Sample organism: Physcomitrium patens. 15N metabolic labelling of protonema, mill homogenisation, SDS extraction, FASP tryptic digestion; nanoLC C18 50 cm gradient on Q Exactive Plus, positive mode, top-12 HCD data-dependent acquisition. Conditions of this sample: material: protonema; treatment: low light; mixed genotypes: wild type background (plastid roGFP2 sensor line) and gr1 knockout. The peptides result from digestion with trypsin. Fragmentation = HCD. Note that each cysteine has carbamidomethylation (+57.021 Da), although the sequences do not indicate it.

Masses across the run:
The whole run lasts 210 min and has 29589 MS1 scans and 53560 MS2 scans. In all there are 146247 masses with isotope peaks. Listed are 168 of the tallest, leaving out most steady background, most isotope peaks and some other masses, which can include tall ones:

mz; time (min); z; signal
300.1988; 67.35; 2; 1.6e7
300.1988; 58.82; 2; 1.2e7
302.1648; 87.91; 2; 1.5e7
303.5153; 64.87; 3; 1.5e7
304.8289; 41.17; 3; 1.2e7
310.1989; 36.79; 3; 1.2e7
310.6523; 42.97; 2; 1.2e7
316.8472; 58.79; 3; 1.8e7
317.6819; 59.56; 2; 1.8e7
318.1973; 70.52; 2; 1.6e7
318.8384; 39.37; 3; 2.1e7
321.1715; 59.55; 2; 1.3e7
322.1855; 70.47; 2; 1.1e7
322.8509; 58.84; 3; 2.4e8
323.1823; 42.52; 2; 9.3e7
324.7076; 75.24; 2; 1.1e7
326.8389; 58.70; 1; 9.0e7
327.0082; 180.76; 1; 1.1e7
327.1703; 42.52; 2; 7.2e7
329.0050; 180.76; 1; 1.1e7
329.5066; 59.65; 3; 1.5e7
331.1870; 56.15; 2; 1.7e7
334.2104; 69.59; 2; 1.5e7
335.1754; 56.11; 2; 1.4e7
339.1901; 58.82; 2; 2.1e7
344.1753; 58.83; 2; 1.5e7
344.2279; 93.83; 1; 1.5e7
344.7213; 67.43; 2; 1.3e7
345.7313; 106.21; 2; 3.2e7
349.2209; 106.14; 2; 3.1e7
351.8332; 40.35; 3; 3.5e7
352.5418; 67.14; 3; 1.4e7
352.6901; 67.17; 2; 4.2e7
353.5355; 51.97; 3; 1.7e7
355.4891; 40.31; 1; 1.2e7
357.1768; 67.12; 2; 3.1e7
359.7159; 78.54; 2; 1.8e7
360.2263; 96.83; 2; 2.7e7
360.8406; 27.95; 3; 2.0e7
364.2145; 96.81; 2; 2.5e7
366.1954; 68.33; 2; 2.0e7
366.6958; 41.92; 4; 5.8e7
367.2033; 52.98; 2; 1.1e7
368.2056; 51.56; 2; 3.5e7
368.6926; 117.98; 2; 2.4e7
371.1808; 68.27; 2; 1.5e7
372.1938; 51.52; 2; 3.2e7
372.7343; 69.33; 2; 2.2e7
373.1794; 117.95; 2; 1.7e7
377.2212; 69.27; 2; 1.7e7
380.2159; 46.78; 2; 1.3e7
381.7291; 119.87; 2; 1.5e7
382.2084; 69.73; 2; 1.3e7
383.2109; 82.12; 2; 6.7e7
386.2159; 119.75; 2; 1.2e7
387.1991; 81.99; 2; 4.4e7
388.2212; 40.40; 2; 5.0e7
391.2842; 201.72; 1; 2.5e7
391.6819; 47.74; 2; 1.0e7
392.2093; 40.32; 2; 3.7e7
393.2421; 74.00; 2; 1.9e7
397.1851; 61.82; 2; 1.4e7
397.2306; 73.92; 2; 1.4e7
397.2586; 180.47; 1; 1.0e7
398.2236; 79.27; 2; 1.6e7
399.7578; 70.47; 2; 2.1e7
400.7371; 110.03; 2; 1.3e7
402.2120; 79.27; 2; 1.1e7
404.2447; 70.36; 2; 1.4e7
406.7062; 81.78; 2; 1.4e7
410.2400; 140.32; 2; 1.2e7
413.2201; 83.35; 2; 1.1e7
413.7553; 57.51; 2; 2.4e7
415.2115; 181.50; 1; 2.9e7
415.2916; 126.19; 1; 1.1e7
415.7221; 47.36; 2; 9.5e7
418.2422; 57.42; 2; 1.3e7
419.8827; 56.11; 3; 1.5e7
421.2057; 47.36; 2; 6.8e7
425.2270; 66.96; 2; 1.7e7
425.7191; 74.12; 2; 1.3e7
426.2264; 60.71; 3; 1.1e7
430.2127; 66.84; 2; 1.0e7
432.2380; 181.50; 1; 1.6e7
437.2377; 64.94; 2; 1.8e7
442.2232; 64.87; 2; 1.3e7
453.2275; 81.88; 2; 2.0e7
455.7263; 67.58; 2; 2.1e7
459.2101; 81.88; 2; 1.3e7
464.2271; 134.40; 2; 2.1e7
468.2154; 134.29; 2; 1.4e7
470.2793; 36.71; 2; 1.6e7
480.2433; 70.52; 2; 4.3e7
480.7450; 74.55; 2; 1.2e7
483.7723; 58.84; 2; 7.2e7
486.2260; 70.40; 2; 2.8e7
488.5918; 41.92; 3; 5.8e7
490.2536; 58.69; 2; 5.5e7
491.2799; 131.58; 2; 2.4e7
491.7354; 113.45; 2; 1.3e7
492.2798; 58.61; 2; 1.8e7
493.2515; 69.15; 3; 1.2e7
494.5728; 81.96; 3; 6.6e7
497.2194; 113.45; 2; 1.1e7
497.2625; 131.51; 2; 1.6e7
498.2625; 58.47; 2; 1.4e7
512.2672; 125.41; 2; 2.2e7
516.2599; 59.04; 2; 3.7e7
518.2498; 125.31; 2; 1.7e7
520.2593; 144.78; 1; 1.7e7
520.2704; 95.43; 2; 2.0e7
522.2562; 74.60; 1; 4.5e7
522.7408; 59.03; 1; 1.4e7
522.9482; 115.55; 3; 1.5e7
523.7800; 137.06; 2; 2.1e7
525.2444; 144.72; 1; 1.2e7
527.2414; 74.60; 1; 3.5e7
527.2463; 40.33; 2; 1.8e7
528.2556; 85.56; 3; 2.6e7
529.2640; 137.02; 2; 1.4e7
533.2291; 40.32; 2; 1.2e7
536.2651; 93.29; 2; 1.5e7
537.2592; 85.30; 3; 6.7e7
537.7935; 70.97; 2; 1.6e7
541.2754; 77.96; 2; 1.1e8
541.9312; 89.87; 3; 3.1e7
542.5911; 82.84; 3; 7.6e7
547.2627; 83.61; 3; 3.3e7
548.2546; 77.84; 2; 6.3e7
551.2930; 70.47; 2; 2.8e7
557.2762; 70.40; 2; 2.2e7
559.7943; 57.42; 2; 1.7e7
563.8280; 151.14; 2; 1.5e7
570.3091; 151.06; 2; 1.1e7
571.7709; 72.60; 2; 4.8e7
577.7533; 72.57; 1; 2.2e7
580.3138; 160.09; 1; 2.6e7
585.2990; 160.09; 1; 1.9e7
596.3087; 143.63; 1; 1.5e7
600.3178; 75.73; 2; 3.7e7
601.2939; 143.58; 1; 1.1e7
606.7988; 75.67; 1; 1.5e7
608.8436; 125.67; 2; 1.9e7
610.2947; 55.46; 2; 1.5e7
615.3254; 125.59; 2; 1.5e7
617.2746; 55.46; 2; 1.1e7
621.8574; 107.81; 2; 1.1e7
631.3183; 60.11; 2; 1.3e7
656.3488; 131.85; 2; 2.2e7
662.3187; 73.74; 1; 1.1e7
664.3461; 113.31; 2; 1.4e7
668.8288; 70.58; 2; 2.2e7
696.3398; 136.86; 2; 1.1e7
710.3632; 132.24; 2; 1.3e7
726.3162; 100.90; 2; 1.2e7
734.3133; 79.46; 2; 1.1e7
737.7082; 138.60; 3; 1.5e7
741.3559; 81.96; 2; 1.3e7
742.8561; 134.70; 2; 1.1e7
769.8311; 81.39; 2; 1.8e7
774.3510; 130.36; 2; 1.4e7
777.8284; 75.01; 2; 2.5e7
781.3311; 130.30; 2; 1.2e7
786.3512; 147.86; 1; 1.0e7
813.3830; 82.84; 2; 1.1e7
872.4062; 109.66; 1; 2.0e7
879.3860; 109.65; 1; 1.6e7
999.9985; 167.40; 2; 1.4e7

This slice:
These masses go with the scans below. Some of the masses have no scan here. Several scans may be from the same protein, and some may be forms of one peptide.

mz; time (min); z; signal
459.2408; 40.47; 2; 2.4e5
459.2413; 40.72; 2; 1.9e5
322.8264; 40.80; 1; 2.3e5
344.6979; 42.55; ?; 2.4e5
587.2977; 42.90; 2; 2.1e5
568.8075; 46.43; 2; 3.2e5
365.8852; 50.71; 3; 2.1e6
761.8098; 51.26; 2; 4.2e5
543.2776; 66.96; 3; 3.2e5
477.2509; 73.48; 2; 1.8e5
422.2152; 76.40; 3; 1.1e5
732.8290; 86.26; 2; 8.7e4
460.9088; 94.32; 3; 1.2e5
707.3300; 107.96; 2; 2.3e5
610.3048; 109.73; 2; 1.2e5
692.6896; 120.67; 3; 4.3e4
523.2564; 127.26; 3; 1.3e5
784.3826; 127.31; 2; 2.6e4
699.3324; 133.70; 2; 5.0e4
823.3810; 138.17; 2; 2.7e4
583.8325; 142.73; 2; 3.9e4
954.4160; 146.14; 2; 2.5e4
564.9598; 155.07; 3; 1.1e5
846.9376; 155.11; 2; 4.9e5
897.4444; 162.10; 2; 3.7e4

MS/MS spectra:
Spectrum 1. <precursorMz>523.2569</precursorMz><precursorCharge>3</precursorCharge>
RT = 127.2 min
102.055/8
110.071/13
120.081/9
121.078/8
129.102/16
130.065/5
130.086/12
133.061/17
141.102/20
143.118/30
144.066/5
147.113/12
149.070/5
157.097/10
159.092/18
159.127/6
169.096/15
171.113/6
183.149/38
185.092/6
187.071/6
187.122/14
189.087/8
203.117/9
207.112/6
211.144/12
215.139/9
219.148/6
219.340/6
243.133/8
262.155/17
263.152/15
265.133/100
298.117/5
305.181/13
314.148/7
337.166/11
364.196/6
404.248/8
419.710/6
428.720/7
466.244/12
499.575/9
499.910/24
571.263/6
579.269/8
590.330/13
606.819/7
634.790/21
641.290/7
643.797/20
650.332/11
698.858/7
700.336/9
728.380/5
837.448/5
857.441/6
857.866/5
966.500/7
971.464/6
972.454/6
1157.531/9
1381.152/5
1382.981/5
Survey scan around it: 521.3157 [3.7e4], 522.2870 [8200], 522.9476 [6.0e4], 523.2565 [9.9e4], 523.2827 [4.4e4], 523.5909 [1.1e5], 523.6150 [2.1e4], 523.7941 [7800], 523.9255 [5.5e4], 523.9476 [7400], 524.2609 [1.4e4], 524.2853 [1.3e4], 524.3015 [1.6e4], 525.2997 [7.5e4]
Plausible peptides:
* APIEWDEHWVGTK - 0.99
From: Isopropylmalate dehydrogenase-like domain-containing protein (LOC112286491, A9TBJ2)
What each peak is: Imm-E 102.055, Imm-H 110.071, y1-H2O 129.102, y1-NH3 130.086, a2 141.102, y1 147.113, Imm-W 159.092, b2 169.096, y3 305.181, y6^2 364.196, y4 404.248, y7-H2O^2 419.710, y7^2 428.720, y12^3 499.575, y9^2 579.269, y5 590.330, y10-H2O^2 634.790, int PIEWD 641.290, y10^2 643.797, y11^2 700.336, y8 971.464, y9 1157.531

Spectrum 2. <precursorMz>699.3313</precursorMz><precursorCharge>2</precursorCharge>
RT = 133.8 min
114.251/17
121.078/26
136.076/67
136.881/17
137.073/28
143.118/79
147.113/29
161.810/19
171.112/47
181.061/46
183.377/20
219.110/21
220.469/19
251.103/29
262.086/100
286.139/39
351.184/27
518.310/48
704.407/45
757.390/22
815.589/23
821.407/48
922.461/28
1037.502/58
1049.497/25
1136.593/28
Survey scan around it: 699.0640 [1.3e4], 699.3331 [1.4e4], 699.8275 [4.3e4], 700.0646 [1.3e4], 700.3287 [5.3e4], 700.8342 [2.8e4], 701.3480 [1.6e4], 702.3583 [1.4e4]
Plausible peptides:
* NM(+15.99)VDSMSVPVFR - 0.90
From: Dihydrolipoamide acetyltransferase component of pyruvate dehydrogenase complex (LOC112279806, A0A2K1KW62)
What each peak is: b2 262.086, y4 518.310, y6 704.407, y9 1037.502, y10 1136.593

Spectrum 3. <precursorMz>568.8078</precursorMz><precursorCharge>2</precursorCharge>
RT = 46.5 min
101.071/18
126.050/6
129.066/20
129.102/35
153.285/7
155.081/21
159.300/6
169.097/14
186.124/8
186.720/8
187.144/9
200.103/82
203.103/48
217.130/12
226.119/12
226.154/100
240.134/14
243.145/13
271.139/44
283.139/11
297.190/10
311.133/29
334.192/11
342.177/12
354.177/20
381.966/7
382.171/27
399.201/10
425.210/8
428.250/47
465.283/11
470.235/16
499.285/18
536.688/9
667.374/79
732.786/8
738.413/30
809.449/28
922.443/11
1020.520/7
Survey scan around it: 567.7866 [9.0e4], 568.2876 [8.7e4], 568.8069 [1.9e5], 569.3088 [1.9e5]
Plausible peptides:
* GAAQAAPAAPKPS - 0.99
From: Dihydrolipoamide acetyltransferase component of pyruvate dehydrogenase complex (LOC112279806, A0A2K1KW62)
What each peak is: a2 101.071, b2 129.066, int AP 169.097, b3 200.103, y2 203.103, int PK 226.154, int AAP 240.134, int AAQ 271.139, int APK 297.190, b4-NH3 311.133, y7^2 334.192, int AAQA 342.177, b5-NH3 382.171, b5 399.201, y4 428.250, int PAAPK 465.283, b6 470.235, y5 499.285, y7 667.374, y8 738.413, y9 809.449

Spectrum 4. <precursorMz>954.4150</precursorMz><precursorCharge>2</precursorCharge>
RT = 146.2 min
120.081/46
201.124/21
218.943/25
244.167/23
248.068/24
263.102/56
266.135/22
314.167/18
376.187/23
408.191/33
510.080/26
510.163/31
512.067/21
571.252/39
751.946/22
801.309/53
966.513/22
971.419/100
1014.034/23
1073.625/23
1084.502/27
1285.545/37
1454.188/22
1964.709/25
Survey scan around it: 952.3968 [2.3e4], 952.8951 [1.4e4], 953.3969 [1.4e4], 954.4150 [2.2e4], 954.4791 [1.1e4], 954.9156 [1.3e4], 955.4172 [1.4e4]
Plausible peptides:
* FDISCSNLGIDDYCTK - 0.90
From: CASP-like protein UU3 (PHYPADRAFT_233235, A9SG36)
What each peak is: Imm-F 120.081, int IS 201.124, int SC 248.068, b2 263.102, b3 376.187, y3 408.191, y4 571.252, y6 801.309, y8 971.419, y9 1084.502

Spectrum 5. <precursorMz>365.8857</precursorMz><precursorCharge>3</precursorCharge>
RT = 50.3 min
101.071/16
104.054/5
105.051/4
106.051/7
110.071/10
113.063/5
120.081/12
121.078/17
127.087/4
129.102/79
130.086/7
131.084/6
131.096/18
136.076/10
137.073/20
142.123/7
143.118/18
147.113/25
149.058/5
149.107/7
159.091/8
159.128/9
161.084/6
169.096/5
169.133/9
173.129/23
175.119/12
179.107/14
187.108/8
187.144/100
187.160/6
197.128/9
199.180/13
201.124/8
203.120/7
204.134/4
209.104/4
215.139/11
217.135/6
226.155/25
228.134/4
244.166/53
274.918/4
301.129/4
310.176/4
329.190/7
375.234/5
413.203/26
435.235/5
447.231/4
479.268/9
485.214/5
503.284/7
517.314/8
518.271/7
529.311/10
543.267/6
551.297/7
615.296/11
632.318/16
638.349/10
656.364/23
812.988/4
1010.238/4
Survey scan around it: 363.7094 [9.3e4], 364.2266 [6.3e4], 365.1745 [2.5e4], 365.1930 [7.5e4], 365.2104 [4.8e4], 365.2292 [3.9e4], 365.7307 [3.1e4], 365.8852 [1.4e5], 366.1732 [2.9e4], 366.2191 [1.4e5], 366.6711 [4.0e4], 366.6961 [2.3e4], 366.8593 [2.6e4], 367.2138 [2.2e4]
Plausible peptides: no confident match

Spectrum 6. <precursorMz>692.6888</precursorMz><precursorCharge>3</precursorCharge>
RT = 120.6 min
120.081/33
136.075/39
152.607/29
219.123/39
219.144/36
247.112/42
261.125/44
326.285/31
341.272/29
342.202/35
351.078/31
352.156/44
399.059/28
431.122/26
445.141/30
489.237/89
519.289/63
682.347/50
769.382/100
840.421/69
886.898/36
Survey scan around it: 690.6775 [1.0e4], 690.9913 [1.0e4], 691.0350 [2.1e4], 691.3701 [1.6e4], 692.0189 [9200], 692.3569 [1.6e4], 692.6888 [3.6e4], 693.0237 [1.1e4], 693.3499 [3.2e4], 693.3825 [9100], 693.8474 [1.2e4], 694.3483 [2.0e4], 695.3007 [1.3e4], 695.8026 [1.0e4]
Plausible peptides:
* YKDGVLLASDTAASYGSTVR picked at isotope +2 - 0.60
From: Proteasome subunit beta (LOC112295084, A9RDU9), if the peptide is right
What each peak is: Imm-Y 136.075, y5 519.289, y6 682.347, y7 769.382, y8 840.421

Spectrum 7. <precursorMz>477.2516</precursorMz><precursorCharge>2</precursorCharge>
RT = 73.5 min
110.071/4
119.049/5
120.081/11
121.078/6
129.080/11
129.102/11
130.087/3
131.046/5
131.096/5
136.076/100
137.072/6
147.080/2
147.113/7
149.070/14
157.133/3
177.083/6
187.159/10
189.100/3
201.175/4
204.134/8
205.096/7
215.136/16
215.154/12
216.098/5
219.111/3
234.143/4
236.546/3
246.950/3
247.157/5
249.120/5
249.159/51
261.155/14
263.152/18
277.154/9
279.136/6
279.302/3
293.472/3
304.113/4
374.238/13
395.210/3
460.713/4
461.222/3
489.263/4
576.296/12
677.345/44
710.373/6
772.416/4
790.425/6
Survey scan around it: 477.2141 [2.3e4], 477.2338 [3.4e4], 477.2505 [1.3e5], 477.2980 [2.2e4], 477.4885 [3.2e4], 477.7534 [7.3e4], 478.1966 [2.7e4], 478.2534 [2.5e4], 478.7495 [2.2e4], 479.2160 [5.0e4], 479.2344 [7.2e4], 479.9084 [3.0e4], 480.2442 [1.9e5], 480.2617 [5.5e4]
Plausible peptides:
* YLTSDLGGK - 0.99
From: Isopropylmalate dehydrogenase-like domain-containing protein (LOC112286491, A9TBJ2)
What each peak is: y1-H2O 129.102, y1-NH3 130.087, Imm-Y 136.076, y1 147.113, y2 204.134, a2 249.159, y3 261.155, b2 277.154, int TSD 304.113, y4 374.238, y5 489.263, y6 576.296, y7 677.345, y8-H2O 772.416, y8 790.425

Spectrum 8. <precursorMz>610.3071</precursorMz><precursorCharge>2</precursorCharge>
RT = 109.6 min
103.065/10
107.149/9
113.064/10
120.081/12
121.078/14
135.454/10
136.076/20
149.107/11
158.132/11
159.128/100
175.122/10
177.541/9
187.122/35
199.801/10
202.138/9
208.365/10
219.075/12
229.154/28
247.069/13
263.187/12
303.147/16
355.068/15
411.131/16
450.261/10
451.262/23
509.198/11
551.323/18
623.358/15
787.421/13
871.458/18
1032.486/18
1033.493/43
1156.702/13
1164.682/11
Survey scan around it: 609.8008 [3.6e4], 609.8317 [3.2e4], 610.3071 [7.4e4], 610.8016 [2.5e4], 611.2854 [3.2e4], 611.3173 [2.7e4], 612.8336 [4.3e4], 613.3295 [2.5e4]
Plausible peptides: none found

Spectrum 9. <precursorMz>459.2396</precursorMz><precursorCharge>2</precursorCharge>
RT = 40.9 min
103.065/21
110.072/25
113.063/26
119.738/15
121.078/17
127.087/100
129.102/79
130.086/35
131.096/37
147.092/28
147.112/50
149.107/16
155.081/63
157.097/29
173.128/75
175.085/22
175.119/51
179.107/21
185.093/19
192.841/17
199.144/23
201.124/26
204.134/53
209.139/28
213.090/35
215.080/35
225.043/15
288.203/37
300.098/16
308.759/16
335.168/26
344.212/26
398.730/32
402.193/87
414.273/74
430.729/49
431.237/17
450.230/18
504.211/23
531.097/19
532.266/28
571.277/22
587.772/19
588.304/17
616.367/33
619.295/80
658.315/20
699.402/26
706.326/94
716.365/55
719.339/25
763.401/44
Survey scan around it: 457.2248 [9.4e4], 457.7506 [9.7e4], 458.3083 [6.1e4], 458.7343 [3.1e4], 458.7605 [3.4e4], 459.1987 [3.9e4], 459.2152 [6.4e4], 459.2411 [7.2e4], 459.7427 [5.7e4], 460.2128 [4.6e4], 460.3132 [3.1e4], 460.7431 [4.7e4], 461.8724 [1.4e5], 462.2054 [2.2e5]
Plausible peptides:
* GPM(+15.99)TTPIGK - 0.90
From: Isopropylmalate dehydrogenase-like domain-containing protein (LOC112286491, A9TBJ2)
What each peak is: a2 127.087, y1-H2O 129.102, y1-NH3 130.086, y1 147.112, b2 155.081, y2 204.134, y8-CH4SO^2 398.730, y4 414.273, y8^2 430.729, b5 504.211, y6 616.367, y7-CH4SO 699.402, y7 763.401

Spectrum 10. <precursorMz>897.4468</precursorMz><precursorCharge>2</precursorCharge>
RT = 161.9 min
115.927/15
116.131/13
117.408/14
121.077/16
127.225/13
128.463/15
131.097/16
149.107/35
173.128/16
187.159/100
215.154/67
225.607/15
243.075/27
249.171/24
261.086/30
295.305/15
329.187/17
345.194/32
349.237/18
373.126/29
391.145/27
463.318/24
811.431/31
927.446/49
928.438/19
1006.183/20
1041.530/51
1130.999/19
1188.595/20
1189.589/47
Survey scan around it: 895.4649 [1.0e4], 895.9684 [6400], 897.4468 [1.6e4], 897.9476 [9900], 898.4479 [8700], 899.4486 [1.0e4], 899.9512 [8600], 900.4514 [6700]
Plausible peptides: no peptide assigned

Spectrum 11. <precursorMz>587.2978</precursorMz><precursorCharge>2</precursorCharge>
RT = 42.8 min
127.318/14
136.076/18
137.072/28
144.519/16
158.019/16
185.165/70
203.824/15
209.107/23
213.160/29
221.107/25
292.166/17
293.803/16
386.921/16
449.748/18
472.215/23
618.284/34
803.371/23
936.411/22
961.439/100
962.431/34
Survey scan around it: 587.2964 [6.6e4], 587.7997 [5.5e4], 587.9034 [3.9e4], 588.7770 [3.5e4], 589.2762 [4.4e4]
Plausible peptides:
* IVGTNAEENAR - 0.90
From: Eukaryotic translation initiation factor 5B (LOC112280811, A0A2K1KQE7)
What each peak is: a2 185.165, b2 213.160, y4-NH3 472.215, y5 618.284, y7 803.371, y9 961.439

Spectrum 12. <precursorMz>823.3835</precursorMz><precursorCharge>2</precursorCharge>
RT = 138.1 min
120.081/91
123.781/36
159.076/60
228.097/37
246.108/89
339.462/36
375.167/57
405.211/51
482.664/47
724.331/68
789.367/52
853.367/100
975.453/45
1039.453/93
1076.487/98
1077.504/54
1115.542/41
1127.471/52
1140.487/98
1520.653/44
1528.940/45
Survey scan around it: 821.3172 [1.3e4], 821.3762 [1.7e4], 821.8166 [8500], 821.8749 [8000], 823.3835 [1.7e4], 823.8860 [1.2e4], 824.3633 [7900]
Plausible peptides:
* TGSFLTWESM(+15.99)ESVR - 0.90
From: Isopropylmalate dehydrogenase-like domain-containing protein (LOC112286491, A9TBJ2)
What each peak is: Imm-F 120.081, b2 159.076, b3-H2O 228.097, b3 246.108, b4-H2O 375.167, int GSFL 405.211, y6 724.331, y7-CH4SO 789.367, y7 853.367, y8-CH4SO 975.453, y8 1039.453, y9 1140.487

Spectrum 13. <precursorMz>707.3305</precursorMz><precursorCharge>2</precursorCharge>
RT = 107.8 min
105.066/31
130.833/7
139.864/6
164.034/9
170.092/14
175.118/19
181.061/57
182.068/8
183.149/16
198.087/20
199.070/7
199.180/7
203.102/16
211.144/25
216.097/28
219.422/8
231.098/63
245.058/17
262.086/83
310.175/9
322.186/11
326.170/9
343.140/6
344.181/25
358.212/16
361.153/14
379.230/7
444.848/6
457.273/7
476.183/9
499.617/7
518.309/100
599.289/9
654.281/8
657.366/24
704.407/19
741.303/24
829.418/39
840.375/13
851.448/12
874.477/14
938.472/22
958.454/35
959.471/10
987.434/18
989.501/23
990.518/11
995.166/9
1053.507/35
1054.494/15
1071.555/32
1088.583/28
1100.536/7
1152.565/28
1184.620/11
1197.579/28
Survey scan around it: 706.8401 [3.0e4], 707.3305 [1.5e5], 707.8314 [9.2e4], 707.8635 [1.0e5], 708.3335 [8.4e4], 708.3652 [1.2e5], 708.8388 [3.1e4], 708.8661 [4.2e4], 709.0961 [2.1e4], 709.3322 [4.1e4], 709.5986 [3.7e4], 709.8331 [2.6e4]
Against scan 2, the neutral mass is about 16.00 Da heavier. Shared peaks include scan 2's b2, y4 and y6. Moved by the same mass: that scan's y9 to 1053.507.
Plausible peptides:
* NM(+15.99)VDSM(+15.99)SVPVFR - 0.99
From: Dihydrolipoamide acetyltransferase component of pyruvate dehydrogenase complex (LOC112279806, A0A2K1KW62)
What each peak is: y1 175.118, b2-CH4SO 198.087, b2-NH3 245.058, b2 262.086, y2 322.186, b3-H2O 343.140, b3 361.153, b4 476.183, y4 518.309, y6 704.407, y7 851.448, y8-CH4SO 874.477, y8 938.472, y9-CH4SO 989.501, y9 1053.507, y10 1152.565
Apparently also in the isolation window: TEILEGDGGPGTLR [z=2] - b2 231.098, b3 344.181, y7 657.366, y9 829.418, y10 958.454, y12 1184.620

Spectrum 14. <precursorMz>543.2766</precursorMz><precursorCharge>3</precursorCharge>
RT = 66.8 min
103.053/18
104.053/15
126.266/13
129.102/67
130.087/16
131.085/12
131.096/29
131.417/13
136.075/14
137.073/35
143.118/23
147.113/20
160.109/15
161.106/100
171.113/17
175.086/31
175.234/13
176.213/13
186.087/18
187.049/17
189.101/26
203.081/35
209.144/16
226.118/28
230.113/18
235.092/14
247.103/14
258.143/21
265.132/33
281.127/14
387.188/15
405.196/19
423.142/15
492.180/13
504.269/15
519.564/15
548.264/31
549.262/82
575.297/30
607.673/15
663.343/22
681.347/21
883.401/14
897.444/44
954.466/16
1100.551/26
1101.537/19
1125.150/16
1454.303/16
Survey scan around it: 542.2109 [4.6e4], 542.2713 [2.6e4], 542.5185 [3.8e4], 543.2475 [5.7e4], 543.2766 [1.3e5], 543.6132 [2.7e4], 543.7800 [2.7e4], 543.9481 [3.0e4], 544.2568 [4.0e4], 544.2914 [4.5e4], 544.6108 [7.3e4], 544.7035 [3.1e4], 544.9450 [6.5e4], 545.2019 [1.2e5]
Plausible peptides:
* GGAVDKPAEEVAVEEK - 0.90
From: Eukaryotic translation initiation factor 5B (LOC112280811, A0A2K1KQE7)
What each peak is: y1-H2O 129.102, y1-NH3 130.087, y1 147.113, b3 186.087, y2-H2O 258.143, y3-H2O 387.188, y3 405.196, y4 504.269, y5 575.297, y12-H2O^2 663.343, b10 954.466, y10 1100.551

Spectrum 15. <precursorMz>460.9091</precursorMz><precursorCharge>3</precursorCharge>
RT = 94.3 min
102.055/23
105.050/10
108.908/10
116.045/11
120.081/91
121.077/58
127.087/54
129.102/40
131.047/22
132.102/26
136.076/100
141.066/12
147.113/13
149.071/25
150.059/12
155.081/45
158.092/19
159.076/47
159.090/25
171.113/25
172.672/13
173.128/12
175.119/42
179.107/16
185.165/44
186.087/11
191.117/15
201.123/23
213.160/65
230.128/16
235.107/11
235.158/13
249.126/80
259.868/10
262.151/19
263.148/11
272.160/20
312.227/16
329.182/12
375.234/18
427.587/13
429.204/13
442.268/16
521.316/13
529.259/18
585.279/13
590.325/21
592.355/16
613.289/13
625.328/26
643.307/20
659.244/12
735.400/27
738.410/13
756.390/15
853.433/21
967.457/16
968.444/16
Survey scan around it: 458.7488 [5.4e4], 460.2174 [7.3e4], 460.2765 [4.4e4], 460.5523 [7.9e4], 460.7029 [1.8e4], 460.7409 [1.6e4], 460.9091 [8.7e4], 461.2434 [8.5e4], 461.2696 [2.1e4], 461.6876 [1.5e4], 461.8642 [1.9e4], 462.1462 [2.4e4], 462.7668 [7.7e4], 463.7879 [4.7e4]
Plausible peptides:
* NADKVDIYSLSR - 0.99
From: Dihydrolipoamide acetyltransferase component of pyruvate dehydrogenase complex (LOC112279806, A0A2K1KW62)
What each peak is: Imm-Y 136.076, a2 158.092, y1 175.119, b2 186.087, y2 262.151, y3 375.234, b4 429.204, y5 625.328, b6 643.307, y6 738.410, b7 756.390, y7 853.433

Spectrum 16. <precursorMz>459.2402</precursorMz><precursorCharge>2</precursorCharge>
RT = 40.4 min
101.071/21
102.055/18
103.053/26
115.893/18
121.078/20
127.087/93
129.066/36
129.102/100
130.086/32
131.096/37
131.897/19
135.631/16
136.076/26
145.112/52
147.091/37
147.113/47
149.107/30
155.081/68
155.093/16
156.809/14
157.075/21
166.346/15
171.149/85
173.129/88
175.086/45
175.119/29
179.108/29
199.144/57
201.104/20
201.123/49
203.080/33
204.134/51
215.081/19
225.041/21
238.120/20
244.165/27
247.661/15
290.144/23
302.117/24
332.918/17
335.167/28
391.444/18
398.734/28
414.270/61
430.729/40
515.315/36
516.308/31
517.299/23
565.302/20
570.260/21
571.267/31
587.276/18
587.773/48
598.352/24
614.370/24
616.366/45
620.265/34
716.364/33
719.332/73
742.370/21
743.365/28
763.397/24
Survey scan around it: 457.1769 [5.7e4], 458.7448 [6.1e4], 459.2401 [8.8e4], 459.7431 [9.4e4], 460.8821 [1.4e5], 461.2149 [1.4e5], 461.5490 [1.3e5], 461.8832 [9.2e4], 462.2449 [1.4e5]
Same precursor as scan 9 and at about the same time. Recurring here: scan 9's b2, y1, y2, y4, y6, y7 and y8^2.
Plausible peptides:
* GPM(+15.99)TTPIGK - 0.99
From: Isopropylmalate dehydrogenase-like domain-containing protein (LOC112286491, A9TBJ2)
What each peak is: a2 127.087, y1-H2O 129.102, y1-NH3 130.086, y1 147.113, b2 155.081, y2 204.134, b3-CH4SO 238.120, b3 302.117, y8-CH4SO^2 398.734, y4 414.270, y8^2 430.729, y5 515.315, y6-H2O 598.352, y6 616.366, y7 763.397

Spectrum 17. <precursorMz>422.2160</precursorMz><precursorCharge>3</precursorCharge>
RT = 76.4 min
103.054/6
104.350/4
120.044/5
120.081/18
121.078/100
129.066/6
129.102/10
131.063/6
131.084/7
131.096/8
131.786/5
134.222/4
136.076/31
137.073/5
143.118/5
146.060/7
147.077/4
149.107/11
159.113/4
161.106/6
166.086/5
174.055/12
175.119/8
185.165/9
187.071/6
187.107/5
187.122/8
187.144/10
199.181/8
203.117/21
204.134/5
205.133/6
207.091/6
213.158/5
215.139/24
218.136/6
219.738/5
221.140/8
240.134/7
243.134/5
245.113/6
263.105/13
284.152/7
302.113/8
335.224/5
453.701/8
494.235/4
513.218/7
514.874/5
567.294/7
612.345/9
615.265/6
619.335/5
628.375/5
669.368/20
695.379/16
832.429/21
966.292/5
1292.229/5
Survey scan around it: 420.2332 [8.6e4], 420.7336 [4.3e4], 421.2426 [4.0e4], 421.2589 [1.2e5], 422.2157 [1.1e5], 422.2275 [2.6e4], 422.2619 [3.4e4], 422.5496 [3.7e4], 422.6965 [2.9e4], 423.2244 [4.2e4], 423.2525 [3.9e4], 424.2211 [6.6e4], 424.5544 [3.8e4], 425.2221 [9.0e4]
Plausible peptides: not identified

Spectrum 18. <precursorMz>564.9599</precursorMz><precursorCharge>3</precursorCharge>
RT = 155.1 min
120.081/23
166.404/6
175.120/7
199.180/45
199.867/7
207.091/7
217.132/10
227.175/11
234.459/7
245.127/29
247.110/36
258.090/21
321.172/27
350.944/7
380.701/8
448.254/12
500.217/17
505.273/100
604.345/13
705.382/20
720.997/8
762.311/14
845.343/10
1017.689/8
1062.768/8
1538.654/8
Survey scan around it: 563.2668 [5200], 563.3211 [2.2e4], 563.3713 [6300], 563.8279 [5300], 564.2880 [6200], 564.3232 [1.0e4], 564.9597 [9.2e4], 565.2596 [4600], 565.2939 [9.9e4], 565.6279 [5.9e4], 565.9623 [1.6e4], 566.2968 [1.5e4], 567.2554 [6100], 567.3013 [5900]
Plausible peptides:
* LIPCIEFDTVGSVSR - 0.90
From: Ribulose bisphosphate carboxylase small subunit (Q9SXH1)
What each peak is: Imm-F 120.081, y1 175.120, a2 199.180, b2 227.175, y2-NH3 245.127, int PC 258.090, y4 448.254, int PCIE 500.217, y5 505.273, y6 604.345, y7 705.382, int PCIEFD 762.311

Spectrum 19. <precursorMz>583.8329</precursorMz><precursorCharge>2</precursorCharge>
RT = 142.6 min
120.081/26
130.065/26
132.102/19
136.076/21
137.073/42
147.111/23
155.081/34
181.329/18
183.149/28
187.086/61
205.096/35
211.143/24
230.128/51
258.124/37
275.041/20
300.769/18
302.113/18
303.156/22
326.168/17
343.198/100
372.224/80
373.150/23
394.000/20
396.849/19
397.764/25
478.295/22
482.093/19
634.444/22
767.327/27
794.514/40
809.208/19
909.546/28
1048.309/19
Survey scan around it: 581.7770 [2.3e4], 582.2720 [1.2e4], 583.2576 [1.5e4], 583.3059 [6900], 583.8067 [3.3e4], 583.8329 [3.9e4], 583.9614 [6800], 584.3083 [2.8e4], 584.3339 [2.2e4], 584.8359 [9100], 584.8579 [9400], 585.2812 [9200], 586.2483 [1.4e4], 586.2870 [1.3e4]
Plausible peptides:
* AWDPILVPGAK - 0.90
From: AB hydrolase-1 domain-containing protein (LOC112273591, A9TIX9)
What each peak is: y1 147.111, a2 230.128, b2 258.124, int DPI 326.168, y4 372.224, b3 373.150, y8^2 397.764, y8 794.514, y9 909.546

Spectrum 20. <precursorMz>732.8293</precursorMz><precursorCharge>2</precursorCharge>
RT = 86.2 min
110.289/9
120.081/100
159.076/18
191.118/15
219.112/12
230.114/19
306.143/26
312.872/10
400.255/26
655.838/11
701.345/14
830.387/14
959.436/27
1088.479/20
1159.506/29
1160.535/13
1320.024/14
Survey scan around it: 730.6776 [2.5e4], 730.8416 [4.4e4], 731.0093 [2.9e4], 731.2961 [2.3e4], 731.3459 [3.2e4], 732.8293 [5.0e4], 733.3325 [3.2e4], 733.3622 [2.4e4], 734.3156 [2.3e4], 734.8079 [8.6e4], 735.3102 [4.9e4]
Plausible peptides:
* SAFAEEEADDGPVK - 0.99
From: Eukaryotic translation initiation factor 5B (LOC112280811, A0A2K1KQE7)
What each peak is: Imm-F 120.081, b2 159.076, int AF-CO 191.118, int AF 219.112, b3 306.143, y4 400.255, y7 701.345, y8 830.387, y9 959.436, y10 1088.479, y11 1159.506

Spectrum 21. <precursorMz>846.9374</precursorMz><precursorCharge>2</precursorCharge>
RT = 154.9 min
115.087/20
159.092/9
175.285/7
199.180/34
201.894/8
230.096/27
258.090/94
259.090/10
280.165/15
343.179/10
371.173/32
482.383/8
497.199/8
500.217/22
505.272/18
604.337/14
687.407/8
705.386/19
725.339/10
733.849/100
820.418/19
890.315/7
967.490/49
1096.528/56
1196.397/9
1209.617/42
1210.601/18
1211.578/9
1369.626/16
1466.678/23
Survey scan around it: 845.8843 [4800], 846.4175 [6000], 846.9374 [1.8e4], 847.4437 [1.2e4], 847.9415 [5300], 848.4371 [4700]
Same neutral mass as scan 18, at another charge and at about the same time. Shared peaks include that scan's y5, y6 and y7.
Plausible peptides:
* LIPCIEFDTVGSVSR - 0.99
From: Ribulose bisphosphate carboxylase small subunit (Q9SXH1)
What each peak is: a2 199.180, int PC-CO 230.096, int PC 258.090, int IPC 371.173, int PCIE 500.217, y5 505.272, y6 604.337, y7 705.386, y13-NH3^2 725.339, y13^2 733.849, y8 820.418, y9 967.490, y10 1096.528, y11 1209.617, y12 1369.626, y13 1466.678

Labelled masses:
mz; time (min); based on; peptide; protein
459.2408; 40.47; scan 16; GPM(+15.99)TTPIGK; Isopropylmalate dehydrogenase-like domain-containing protein (A9TBJ2)
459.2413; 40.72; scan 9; GPM(+15.99)TTPIGK; Isopropylmalate dehydrogenase-like domain-containing protein (A9TBJ2)
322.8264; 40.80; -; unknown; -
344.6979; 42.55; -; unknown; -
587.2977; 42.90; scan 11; IVGTNAEENAR; Eukaryotic translation initiation factor 5B (A0A2K1KQE7)
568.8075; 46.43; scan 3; GAAQAAPAAPKPS; Dihydrolipoamide acetyltransferase component of pyruvate dehydrogenase complex (A0A2K1KW62)
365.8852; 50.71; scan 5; unknown; -
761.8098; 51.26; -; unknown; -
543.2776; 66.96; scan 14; GGAVDKPAEEVAVEEK; Eukaryotic translation initiation factor 5B (A0A2K1KQE7)
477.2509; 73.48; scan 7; YLTSDLGGK; Isopropylmalate dehydrogenase-like domain-containing protein (A9TBJ2)
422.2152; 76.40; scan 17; unknown; -
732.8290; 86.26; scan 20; SAFAEEEADDGPVK; Eukaryotic translation initiation factor 5B (A0A2K1KQE7)
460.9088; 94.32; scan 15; NADKVDIYSLSR; Dihydrolipoamide acetyltransferase component of pyruvate dehydrogenase complex (A0A2K1KW62)
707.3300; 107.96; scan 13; NM(+15.99)VDSM(+15.99)SVPVFR; Dihydrolipoamide acetyltransferase component of pyruvate dehydrogenase complex (A0A2K1KW62)
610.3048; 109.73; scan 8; unknown; -
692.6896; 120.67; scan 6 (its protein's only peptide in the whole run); YKDGVLLASDTAASYGSTVR picked at isotope +2 (uncertain); Proteasome subunit beta (A9RDU9), if the peptide is right (rests on one peptide)
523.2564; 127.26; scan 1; APIEWDEHWVGTK; Isopropylmalate dehydrogenase-like domain-containing protein (A9TBJ2)
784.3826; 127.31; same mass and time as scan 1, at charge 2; APIEWDEHWVGTK; Isopropylmalate dehydrogenase-like domain-containing protein (A9TBJ2)
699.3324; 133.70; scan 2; NM(+15.99)VDSMSVPVFR; Dihydrolipoamide acetyltransferase component of pyruvate dehydrogenase complex (A0A2K1KW62)
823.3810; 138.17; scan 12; TGSFLTWESM(+15.99)ESVR; Isopropylmalate dehydrogenase-like domain-containing protein (A9TBJ2)
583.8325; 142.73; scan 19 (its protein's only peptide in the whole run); AWDPILVPGAK; AB hydrolase-1 domain-containing protein (A9TIX9) (rests on one peptide)
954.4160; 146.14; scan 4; FDISCSNLGIDDYCTK; PHYPADRAFT_233235
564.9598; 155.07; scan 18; LIPCIEFDTVGSVSR; Ribulose bisphosphate carboxylase small subunit (Q9SXH1)
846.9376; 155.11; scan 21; LIPCIEFDTVGSVSR; Ribulose bisphosphate carboxylase small subunit (Q9SXH1)
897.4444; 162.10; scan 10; unknown; -

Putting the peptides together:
- Scans 1, 7, 9, 12 and 16: 4 peptides of Isopropylmalate dehydrogenase-like domain-containing protein (LOC112286491, A9TBJ2). These scans cover residues 75-87, 92-105, 113-121 and 356-364 of its 378 residues.
- Scans 2, 3, 13 and 15: 3 peptides of Dihydrolipoamide acetyltransferase component of pyruvate dehydrogenase complex (LOC112279806, A0A2K1KW62). These scans cover residues 141-153, 282-293 and 370-381 of its 488 residues.
- Scans 11, 14 and 20: 3 peptides of Eukaryotic translation initiation factor 5B (LOC112280811, A0A2K1KQE7). These scans cover residues 540-555, 769-782 and 1398-1408 of its 1458 residues.